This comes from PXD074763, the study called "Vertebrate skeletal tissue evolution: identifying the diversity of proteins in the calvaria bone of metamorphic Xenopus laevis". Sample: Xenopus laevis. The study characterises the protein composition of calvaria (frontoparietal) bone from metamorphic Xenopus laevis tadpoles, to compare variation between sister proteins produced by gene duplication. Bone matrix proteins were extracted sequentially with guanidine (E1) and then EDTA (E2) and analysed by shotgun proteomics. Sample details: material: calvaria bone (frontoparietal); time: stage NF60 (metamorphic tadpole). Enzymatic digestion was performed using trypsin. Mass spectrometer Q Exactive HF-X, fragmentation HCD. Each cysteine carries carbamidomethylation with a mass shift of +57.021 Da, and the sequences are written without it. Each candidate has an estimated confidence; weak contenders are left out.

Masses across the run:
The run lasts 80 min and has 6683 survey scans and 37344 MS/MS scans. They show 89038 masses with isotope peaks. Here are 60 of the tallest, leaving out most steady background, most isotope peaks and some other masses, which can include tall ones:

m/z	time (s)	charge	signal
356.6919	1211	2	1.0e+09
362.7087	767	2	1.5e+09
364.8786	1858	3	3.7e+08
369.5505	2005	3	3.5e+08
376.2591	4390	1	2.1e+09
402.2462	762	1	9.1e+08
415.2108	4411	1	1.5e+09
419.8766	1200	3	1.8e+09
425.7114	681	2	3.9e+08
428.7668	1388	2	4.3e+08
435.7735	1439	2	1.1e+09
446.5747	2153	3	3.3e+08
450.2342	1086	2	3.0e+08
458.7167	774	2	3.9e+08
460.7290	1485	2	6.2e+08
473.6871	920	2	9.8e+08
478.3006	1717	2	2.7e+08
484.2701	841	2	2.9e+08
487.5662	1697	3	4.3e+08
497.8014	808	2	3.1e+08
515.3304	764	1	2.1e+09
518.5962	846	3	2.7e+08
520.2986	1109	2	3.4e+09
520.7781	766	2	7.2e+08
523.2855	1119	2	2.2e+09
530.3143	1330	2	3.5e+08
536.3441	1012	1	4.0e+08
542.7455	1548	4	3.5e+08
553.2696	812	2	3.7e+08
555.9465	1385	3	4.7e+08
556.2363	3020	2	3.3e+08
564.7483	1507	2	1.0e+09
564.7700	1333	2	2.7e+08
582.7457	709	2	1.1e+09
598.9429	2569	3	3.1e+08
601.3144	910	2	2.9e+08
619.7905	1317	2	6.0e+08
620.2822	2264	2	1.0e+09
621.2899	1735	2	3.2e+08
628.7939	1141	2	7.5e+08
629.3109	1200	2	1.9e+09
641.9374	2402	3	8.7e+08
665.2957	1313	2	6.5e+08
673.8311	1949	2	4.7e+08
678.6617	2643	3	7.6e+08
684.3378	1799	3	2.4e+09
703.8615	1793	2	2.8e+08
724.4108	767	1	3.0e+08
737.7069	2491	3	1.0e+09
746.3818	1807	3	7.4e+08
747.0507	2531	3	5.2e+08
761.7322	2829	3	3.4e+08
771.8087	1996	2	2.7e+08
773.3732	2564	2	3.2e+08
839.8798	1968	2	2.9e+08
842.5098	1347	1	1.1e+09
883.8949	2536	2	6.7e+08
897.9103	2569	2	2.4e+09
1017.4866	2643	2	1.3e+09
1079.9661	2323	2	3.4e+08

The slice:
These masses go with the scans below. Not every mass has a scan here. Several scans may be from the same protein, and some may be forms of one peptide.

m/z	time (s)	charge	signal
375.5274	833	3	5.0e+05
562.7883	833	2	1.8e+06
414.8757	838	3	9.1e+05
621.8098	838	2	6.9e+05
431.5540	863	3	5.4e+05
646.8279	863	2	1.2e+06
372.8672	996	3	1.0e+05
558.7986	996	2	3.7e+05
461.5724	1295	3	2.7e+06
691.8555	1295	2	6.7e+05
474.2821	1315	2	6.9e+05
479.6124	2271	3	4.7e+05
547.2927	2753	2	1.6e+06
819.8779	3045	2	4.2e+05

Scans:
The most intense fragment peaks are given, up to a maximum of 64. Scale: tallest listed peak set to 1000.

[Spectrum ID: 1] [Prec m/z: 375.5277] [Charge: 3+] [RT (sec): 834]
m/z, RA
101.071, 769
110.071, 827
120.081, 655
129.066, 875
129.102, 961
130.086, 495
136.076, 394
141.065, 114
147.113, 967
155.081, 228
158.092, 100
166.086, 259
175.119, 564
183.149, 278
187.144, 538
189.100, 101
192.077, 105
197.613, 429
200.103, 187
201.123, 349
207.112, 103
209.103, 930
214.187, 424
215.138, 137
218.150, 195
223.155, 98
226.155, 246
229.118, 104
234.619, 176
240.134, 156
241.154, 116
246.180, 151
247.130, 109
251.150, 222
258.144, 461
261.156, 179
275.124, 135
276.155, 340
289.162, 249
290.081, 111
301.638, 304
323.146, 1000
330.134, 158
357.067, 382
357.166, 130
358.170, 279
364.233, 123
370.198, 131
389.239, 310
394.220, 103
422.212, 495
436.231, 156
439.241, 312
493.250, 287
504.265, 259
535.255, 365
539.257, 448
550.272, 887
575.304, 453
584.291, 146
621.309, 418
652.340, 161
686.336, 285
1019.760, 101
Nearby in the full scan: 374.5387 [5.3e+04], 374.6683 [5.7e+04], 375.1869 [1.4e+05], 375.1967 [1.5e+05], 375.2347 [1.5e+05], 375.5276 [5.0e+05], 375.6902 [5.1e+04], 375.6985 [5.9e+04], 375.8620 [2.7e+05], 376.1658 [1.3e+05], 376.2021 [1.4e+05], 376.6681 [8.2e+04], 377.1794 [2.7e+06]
Marked peaks: 147.113 is y1 | 276.155 is y2 | 389.239 is y3 | 504.265 is y4 | 575.304 is y5 | 209.103 is b2 | 323.146 is b3 | 422.212 is b4 | 550.272 is b5 | 621.309 is b6 | 129.102 is y1-18 | 130.086 is y1-17 | 258.144 is y2-18 | 686.336 is y6-17 | 394.220 is a4 | 101.071 is imm(Q) | 110.071 is imm(H)
Hits:
1. AHNVQADLEK	0.99
Protein: MGC114910 protein (MGC114910, Q4V7Z2)

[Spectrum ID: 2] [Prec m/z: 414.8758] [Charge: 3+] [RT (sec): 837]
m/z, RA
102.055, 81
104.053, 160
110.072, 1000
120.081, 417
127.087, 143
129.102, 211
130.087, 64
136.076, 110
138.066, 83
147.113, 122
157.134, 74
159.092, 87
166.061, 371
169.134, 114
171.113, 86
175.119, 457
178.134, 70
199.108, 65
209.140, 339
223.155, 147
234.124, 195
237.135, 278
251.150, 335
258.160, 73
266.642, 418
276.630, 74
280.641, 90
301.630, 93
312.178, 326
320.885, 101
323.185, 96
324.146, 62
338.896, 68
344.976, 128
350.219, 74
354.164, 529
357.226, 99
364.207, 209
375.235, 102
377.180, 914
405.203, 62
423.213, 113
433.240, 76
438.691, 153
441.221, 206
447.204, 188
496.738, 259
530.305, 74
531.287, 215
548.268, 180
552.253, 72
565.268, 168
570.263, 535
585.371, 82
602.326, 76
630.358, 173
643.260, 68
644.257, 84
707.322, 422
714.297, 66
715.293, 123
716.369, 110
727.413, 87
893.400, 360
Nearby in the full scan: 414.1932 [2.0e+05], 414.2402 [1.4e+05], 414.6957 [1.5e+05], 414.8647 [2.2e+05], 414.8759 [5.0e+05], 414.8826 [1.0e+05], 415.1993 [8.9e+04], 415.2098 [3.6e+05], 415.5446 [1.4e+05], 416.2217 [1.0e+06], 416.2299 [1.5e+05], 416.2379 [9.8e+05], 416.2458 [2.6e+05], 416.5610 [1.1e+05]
Marked peaks: 175.119 is y1 | 312.178 is y2 | 441.221 is y3 | 570.263 is y4 | 707.322 is y5 | 354.164 is y5^2+ | 893.400 is y6 | 447.204 is y6^2+ | 496.738 is y7^2+ | 565.268 is y8^2+ | 377.180 is y8^3+ | 251.150 is b2 | 350.219 is b3 | 423.213 is y3-18 | 552.253 is y4-18 | 276.630 is y4-18^2+ | 438.691 is y6-17^2+ | 223.155 is a2 | 209.140 is int HV-28 | 237.135 is int HV | 324.146 is int WH | 102.055 is imm(E) | 110.072 is imm(H) | 159.092 is imm(W)
Hits:
1. IHVWHEEHR	0.99
Protein: MGC114910 protein (MGC114910, Q4V7Z2)

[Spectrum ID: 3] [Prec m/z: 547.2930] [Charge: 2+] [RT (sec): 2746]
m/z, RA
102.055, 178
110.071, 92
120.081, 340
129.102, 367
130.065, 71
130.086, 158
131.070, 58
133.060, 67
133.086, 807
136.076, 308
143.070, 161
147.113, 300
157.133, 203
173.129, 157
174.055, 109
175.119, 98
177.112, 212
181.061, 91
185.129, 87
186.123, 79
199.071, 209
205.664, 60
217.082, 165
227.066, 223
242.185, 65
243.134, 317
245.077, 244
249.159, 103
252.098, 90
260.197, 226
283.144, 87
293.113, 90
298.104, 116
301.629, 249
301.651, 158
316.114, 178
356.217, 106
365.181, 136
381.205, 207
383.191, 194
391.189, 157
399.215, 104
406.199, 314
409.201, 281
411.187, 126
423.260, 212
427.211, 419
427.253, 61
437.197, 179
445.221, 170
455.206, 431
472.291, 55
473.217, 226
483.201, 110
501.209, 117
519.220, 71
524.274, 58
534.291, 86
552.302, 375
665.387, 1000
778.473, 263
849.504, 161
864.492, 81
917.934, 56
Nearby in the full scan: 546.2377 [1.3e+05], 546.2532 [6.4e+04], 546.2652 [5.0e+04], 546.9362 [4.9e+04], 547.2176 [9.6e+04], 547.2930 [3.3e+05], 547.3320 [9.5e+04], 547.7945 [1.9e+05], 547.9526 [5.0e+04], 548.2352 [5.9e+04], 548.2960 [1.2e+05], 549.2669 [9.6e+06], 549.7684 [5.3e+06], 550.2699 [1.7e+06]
Marked peaks: 147.113 is y1 | 260.197 is y2 | 423.260 is y3 | 552.302 is y4 | 665.387 is y5 | 778.473 is y6 | 849.504 is y7 | 245.077 is b2 | 316.114 is b3 | 129.102 is y1-18 | 130.086 is y1-17 | 242.185 is y2-18 | 534.291 is y4-18 | 227.066 is b2-18 | 298.104 is b3-18 | 411.187 is b4-18 | 524.274 is b5-18 | 102.055 is a1 | 217.082 is a2 | 356.217 is int ILE | 406.199 is int LEY | 427.253 is int AILE | 136.076 is imm(Y)
Hits:
1. EDAILEYLK	0.99
Protein: MGC114910 protein (MGC114910, Q4V7Z2)

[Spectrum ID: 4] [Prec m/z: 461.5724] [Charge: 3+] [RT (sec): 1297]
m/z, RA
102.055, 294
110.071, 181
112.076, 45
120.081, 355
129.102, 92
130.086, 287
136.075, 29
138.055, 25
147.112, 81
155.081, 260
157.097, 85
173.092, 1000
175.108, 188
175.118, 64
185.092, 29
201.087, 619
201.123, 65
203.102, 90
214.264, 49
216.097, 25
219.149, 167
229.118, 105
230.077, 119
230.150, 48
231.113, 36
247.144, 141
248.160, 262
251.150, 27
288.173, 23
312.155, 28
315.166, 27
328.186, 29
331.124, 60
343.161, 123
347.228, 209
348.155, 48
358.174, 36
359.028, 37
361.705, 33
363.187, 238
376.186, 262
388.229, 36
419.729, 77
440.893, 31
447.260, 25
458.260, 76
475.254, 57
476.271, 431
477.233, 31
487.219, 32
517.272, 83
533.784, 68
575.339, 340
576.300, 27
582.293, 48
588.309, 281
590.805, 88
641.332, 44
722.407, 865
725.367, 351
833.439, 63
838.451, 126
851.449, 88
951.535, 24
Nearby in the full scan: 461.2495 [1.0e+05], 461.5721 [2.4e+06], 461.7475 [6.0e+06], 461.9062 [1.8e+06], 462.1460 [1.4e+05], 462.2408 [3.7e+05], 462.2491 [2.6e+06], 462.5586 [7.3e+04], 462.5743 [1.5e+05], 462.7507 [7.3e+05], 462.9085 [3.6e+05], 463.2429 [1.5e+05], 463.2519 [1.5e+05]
Marked peaks: 175.118 is y1 | 388.229 is y3 | 517.272 is y4 | 588.309 is y5 | 725.367 is y6 | 363.187 is y6^2+ | 838.451 is y7 | 419.729 is y7^2+ | 951.535 is y8 | 476.271 is y8^2+ | 533.784 is y9^2+ | 590.805 is y10^2+ | 641.332 is y11^2+ | 203.102 is b2 | 582.293 is y10-17^2+ | 185.092 is b2-18 | 175.108 is a2 | 331.124 is int TND | 343.161 is int NDL | 102.055 is imm(E) | 110.071 is imm(H)
Hits:
1. TTNDLLHAENVR	0.50
2. TTNDILHAENVR	0.50
The I/L forms fit the peaks equally well.
Protein: MGC114910 protein (MGC114910, Q4V7Z2)

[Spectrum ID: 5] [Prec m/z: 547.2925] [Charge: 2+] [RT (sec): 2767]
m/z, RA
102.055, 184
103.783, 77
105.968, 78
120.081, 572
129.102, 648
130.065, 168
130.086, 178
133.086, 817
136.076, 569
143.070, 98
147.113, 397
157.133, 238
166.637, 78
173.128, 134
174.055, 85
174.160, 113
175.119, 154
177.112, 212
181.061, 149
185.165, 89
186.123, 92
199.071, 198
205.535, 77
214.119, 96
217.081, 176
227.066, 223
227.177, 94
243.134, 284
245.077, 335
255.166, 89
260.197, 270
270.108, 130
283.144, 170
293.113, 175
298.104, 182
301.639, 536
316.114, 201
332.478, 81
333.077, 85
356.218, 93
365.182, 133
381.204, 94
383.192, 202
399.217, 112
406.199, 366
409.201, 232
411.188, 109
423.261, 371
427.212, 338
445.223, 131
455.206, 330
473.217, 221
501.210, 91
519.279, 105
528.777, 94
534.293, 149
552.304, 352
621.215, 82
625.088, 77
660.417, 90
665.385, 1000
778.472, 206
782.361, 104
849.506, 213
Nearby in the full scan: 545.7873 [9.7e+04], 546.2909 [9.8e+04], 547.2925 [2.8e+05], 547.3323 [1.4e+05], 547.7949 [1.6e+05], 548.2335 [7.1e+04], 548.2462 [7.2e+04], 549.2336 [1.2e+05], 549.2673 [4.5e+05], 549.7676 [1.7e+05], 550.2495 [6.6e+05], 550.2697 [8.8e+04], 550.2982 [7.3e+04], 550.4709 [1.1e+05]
Same precursor as scan 3 and at about the same time. Shared peaks include scan 3's b3, y1, y2, y3, y4, y5, y6 and y7.
Marked peaks: 147.113 is y1 | 260.197 is y2 | 423.261 is y3 | 552.304 is y4 | 665.385 is y5 | 778.472 is y6 | 849.506 is y7 | 245.077 is b2 | 316.114 is b3 | 129.102 is y1-18 | 130.086 is y1-17 | 534.293 is y4-18 | 227.066 is b2-18 | 298.104 is b3-18 | 411.188 is b4-18 | 102.055 is a1 | 217.081 is a2 | 356.218 is int ILE | 406.199 is int LEY | 519.279 is int ILEY | 136.076 is imm(Y)
Hits:
1. EDAILEYLK	0.99
Protein: MGC114910 protein (MGC114910, Q4V7Z2)

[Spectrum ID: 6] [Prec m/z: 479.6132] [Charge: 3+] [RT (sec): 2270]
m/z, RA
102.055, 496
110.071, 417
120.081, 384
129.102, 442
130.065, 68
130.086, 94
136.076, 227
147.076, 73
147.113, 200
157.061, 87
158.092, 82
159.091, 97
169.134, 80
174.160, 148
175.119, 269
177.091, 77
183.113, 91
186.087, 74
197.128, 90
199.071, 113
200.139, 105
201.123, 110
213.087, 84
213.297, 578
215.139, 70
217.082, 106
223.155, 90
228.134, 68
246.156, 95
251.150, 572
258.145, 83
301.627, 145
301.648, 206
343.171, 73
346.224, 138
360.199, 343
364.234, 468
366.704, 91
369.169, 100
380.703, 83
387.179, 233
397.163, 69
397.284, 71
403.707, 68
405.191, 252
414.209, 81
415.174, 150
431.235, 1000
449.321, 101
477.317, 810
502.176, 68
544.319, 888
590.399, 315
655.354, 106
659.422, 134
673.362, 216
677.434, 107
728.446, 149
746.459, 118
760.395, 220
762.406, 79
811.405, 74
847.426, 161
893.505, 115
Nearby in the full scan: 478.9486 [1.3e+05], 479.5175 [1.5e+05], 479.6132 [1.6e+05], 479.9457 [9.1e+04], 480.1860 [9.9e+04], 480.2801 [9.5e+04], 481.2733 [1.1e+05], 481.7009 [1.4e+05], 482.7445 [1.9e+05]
Marked peaks: 175.119 is y1 | 246.156 is y2 | 360.199 is y3 | 431.235 is y4 | 544.319 is y5 | 673.362 is y6 | 760.395 is y7 | 380.703 is y7^2+ | 847.426 is y8 | 251.150 is b2 | 364.234 is b3 | 477.317 is b4 | 590.399 is b5 | 677.434 is b6 | 893.505 is b8 | 158.092 is y1-17 | 343.171 is y3-17 | 414.209 is y4-17 | 655.354 is y6-18 | 346.224 is b3-18 | 659.422 is b6-18 | 746.459 is b7-18 | 223.155 is a2 | 449.321 is a4 | 183.113 is int LS-18 | 186.087 is int AN | 199.071 is int SE-18 | 201.123 is int LS | 217.082 is int SE | 102.055 is imm(E) | 110.071 is imm(H)
Hits:
1. HLLLLSSELANAR	0.99
Protein: MGC114910 protein (MGC114910, Q4V7Z2)

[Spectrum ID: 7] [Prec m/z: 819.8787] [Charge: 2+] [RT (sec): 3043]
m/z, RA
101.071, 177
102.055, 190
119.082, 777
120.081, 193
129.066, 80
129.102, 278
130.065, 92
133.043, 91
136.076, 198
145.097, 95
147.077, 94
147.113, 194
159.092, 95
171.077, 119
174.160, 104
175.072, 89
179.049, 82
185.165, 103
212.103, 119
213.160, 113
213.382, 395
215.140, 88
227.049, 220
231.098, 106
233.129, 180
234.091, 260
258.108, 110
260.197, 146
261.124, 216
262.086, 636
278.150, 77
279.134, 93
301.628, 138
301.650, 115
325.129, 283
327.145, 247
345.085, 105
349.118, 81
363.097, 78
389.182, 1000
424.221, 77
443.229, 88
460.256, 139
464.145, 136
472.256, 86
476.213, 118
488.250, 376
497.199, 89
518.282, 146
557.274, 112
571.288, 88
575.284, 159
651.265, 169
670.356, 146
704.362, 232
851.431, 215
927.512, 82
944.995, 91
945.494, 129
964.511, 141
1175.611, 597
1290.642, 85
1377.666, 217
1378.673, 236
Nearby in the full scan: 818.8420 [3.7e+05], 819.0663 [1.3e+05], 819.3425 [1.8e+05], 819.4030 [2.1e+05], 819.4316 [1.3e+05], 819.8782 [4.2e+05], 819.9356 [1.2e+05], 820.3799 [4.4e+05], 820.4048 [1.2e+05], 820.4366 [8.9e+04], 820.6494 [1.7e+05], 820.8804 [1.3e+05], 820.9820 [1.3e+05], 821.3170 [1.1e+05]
Marked peaks: 147.113 is y1 | 260.197 is y2 | 518.282 is y4 | 704.362 is y5 | 851.431 is y6 | 964.511 is y7 | 1175.611 is y9 | 1290.642 is y10 | 1377.666 is y11 | 262.086 is b2 | 349.118 is b3 | 464.145 is b4 | 129.102 is y1-18 | 234.091 is a2 | 345.085 is int CSD-18 | 363.097 is int CSD | 472.256 is int PNLF | 102.055 is imm(E) | 120.081 is imm(F) | 133.043 is imm(C(cam)) | 159.092 is imm(W) | 1378.673 is y11 13C
Hits:
1. TCSDPNLFWEELK	0.99
Protein: Pannexin-3 (panx3.L, A0A8J0T8Y2)

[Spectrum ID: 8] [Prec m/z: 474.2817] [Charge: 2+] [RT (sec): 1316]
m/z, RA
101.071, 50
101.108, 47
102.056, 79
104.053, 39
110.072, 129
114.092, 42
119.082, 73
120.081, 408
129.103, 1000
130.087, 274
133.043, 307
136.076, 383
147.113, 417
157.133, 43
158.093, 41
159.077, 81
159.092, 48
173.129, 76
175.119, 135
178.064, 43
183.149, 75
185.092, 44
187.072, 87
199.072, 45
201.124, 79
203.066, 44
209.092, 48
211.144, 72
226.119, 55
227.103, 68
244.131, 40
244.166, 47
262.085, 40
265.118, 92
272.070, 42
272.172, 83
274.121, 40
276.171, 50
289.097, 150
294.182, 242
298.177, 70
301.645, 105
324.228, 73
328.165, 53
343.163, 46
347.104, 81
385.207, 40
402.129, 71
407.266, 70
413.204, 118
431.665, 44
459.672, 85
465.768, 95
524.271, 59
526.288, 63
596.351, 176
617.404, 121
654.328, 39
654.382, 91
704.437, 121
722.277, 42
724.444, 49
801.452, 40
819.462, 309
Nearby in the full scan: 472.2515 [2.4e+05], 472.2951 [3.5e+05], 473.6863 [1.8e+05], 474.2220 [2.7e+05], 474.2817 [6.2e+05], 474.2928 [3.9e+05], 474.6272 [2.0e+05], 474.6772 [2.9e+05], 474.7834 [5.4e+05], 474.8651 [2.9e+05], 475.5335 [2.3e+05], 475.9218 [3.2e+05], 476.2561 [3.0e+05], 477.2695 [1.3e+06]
Marked peaks: 147.113 is y1 | 294.182 is y2 | 407.266 is y3 | 617.404 is y5 | 704.437 is y6 | 819.462 is y7 | 244.131 is b2 | 654.382 is b6 | 801.452 is b7 | 129.103 is y1-18 | 130.087 is y1-17 | 276.171 is y2-18 | 226.119 is b2-18 | 227.103 is b2-17 | 524.271 is b5-17 | 101.108 is a1 | 465.768 is prec-17^2+ | 298.177 is int SPL | 324.228 is int PLL | 413.204 is int DSPL | 120.081 is imm(F)
Hits:
1. KDSPLLFK	0.99
Protein: MGC114910 protein (MGC114910, Q4V7Z2)

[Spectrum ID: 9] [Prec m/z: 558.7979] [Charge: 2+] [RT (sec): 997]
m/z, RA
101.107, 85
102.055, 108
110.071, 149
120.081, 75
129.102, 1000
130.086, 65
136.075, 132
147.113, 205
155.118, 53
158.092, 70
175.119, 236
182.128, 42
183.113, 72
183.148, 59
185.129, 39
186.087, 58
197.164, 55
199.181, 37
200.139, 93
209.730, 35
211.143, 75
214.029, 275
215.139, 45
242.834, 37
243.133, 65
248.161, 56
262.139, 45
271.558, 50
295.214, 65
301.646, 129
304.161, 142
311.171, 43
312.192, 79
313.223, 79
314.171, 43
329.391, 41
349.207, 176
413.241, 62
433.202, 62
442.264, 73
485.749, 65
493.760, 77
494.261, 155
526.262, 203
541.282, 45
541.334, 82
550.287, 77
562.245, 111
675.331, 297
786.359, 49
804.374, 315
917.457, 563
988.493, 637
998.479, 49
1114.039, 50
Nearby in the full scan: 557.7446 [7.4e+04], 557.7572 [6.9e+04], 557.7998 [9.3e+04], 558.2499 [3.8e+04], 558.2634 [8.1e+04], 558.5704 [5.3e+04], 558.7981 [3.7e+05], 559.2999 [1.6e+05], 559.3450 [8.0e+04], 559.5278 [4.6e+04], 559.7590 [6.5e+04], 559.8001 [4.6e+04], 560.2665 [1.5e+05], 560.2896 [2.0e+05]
Marked peaks: 175.119 is y1 | 304.161 is y2 | 433.202 is y3 | 562.245 is y4 | 675.331 is y5 | 804.374 is y6 | 917.457 is y7 | 988.493 is y8 | 200.139 is b2 | 313.223 is b3 | 442.264 is b4 | 158.092 is y1-17 | 786.359 is y6-18 | 485.749 is y8-18^2+ | 182.128 is b2-18 | 183.113 is b2-17 | 295.214 is b3-18 | 101.107 is a1 | 550.287 is prec-17^2+ | 185.129 is int AL | 215.139 is int LE-28 | 243.133 is int LE | 314.171 is int ALE | 102.055 is imm(E)
Hits:
1. KALELEEER	0.99
Protein: MGC114910 protein (MGC114910, Q4V7Z2)

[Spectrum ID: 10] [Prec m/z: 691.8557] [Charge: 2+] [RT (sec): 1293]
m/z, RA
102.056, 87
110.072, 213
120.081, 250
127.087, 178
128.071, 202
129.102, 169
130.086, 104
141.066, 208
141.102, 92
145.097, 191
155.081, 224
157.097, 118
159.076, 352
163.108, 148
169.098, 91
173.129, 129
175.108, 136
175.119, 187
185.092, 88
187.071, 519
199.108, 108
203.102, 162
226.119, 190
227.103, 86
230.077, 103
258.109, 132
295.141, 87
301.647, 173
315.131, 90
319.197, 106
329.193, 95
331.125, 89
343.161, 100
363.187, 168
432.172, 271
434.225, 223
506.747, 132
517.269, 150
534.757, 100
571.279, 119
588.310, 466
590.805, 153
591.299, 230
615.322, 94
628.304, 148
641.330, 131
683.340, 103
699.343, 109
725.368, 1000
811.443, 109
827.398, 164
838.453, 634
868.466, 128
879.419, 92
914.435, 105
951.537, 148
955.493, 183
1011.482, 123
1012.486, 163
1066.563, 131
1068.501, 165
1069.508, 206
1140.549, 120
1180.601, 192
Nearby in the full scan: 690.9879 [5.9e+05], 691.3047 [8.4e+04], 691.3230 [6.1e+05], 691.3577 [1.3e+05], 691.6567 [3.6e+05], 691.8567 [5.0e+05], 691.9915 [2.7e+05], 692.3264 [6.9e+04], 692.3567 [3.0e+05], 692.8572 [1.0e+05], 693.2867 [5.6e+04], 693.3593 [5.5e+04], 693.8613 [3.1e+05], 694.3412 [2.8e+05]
Marked peaks: 175.119 is y1 | 517.269 is y4 | 588.310 is y5 | 725.368 is y6 | 363.187 is y6^2+ | 838.453 is y7 | 951.537 is y8 | 1066.563 is y9 | 1180.601 is y10 | 590.805 is y10^2+ | 641.330 is y11^2+ | 203.102 is b2 | 432.172 is b4 | 571.279 is y5-17 | 185.092 is b2-18 | 175.108 is a2 | 683.340 is prec-17^2+ | 315.131 is int AEN | 331.125 is int TND | 343.161 is int NDL | 102.056 is imm(E) | 110.072 is imm(H)
Hits:
1. TTNDLLHAENVR	0.50
2. TTNDILHAENVR	0.50
The I/L forms fit the peaks equally well.
Protein: MGC114910 protein (MGC114910, Q4V7Z2)

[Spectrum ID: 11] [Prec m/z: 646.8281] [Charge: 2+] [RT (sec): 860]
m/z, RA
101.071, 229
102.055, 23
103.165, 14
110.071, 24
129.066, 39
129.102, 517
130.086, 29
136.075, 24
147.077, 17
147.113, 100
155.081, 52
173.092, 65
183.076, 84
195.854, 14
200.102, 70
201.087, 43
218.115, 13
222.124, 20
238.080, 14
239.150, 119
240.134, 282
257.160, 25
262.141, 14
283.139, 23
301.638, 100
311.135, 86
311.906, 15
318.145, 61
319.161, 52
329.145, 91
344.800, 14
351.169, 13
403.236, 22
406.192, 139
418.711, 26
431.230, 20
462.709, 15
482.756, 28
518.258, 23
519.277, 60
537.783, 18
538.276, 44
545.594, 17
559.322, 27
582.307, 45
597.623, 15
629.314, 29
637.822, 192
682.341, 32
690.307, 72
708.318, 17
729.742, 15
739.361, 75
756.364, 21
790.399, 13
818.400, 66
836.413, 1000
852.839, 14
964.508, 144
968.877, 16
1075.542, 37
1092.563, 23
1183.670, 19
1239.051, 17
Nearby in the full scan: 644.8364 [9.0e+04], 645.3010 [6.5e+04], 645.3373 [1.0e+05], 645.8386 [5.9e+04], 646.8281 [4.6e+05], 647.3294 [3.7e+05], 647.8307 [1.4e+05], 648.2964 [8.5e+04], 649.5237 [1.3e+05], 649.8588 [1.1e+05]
Marked peaks: 147.113 is y1 | 262.141 is y2 | 319.161 is y3 | 406.192 is y4 | 519.277 is y5 | 682.341 is y6 | 739.361 is y7 | 836.413 is y8 | 418.711 is y8^2+ | 964.508 is y9 | 482.756 is y9^2+ | 1092.563 is y10 | 582.307 is y11^2+ | 201.087 is b2 | 329.145 is b3 | 129.102 is y1-18 | 130.086 is y1-17 | 818.400 is y8-18 | 1075.542 is y10-17 | 537.783 is y10-18^2+ | 538.276 is y10-17^2+ | 183.076 is b2-18 | 311.135 is b3-18 | 756.364 is b7-18 | 102.055 is a1 | 173.092 is a2 | 637.822 is prec-18^2+ | 155.081 is int PG | 200.102 is int AQ | 257.160 is int QK | 318.145 is int PGY | 431.230 is int PGYL | 518.258 is int PGYLS | 101.071 is imm(Q) | 136.075 is imm(Y)
Hits:
1. EAQKPGYLSGDK	0.99
Protein: MGC114910 protein (MGC114910, Q4V7Z2)

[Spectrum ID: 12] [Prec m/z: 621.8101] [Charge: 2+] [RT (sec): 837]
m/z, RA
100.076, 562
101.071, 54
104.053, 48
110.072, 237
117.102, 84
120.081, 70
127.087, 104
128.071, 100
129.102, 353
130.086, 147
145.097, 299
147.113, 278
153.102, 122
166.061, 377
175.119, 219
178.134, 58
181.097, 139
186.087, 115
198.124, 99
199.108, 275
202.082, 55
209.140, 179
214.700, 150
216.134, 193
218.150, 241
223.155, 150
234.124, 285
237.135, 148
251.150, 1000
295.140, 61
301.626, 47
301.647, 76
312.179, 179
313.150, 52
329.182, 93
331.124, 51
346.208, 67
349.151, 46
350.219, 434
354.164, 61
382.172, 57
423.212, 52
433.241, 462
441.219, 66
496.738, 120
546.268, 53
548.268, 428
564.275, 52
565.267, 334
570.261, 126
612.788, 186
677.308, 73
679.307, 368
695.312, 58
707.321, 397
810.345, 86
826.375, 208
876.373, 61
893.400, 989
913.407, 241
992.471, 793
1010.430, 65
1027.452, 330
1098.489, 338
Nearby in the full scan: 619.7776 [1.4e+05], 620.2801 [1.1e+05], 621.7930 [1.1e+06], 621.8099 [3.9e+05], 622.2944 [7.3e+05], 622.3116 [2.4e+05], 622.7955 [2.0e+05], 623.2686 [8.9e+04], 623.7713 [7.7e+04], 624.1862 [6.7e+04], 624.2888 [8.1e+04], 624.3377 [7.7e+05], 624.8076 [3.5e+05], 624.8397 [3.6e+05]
Same neutral mass as scan 2, at another charge and at about the same time. Shared peaks include that scan's y2, y3, y4, y5, y5^2+, y6, y7^2+ and y8^2+.
Marked peaks: 175.119 is y1 | 312.179 is y2 | 441.219 is y3 | 570.261 is y4 | 707.321 is y5 | 354.164 is y5^2+ | 893.400 is y6 | 992.471 is y7 | 496.738 is y7^2+ | 565.267 is y8^2+ | 251.150 is b2 | 350.219 is b3 | 423.212 is y3-18 | 876.373 is y6-17 | 223.155 is a2 | 110.072 is imm(H)
Hits:
1. IHVWHEEHR	0.99
Protein: MGC114910 protein (MGC114910, Q4V7Z2)

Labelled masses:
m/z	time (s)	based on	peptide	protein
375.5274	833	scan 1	AHNVQADLEK	MGC114910 protein (Q4V7Z2)
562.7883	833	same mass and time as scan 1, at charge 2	AHNVQADLEK	MGC114910 protein (Q4V7Z2)
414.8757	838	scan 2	IHVWHEEHR	MGC114910 protein (Q4V7Z2)
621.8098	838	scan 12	IHVWHEEHR	MGC114910 protein (Q4V7Z2)
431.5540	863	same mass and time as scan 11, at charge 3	EAQKPGYLSGDK	MGC114910 protein (Q4V7Z2)
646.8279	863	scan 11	EAQKPGYLSGDK	MGC114910 protein (Q4V7Z2)
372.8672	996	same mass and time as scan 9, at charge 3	KALELEEER	MGC114910 protein (Q4V7Z2)
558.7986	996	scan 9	KALELEEER	MGC114910 protein (Q4V7Z2)
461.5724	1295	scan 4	TTNDLLHAENVR (I or L uncertain)	MGC114910 protein (Q4V7Z2)
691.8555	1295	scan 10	TTNDLLHAENVR (I or L uncertain)	MGC114910 protein (Q4V7Z2)
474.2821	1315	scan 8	KDSPLLFK	MGC114910 protein (Q4V7Z2)
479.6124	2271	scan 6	HLLLLSSELANAR	MGC114910 protein (Q4V7Z2)
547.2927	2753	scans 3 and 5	EDAILEYLK	MGC114910 protein (Q4V7Z2)
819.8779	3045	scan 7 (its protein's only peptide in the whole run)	TCSDPNLFWEELK	panx3.L (rests on one peptide)

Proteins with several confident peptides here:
- Scans 1, 2, 3, 4, 5, 6, 8, 9, 10, 11 and 12: 8 peptides of MGC114910 protein (MGC114910, Q4V7Z2). These scans cover residues 72-79, 140-151, 172-180, 185-193, 371-379, 449-458, 524-536 and 542-553 of its 580 residues.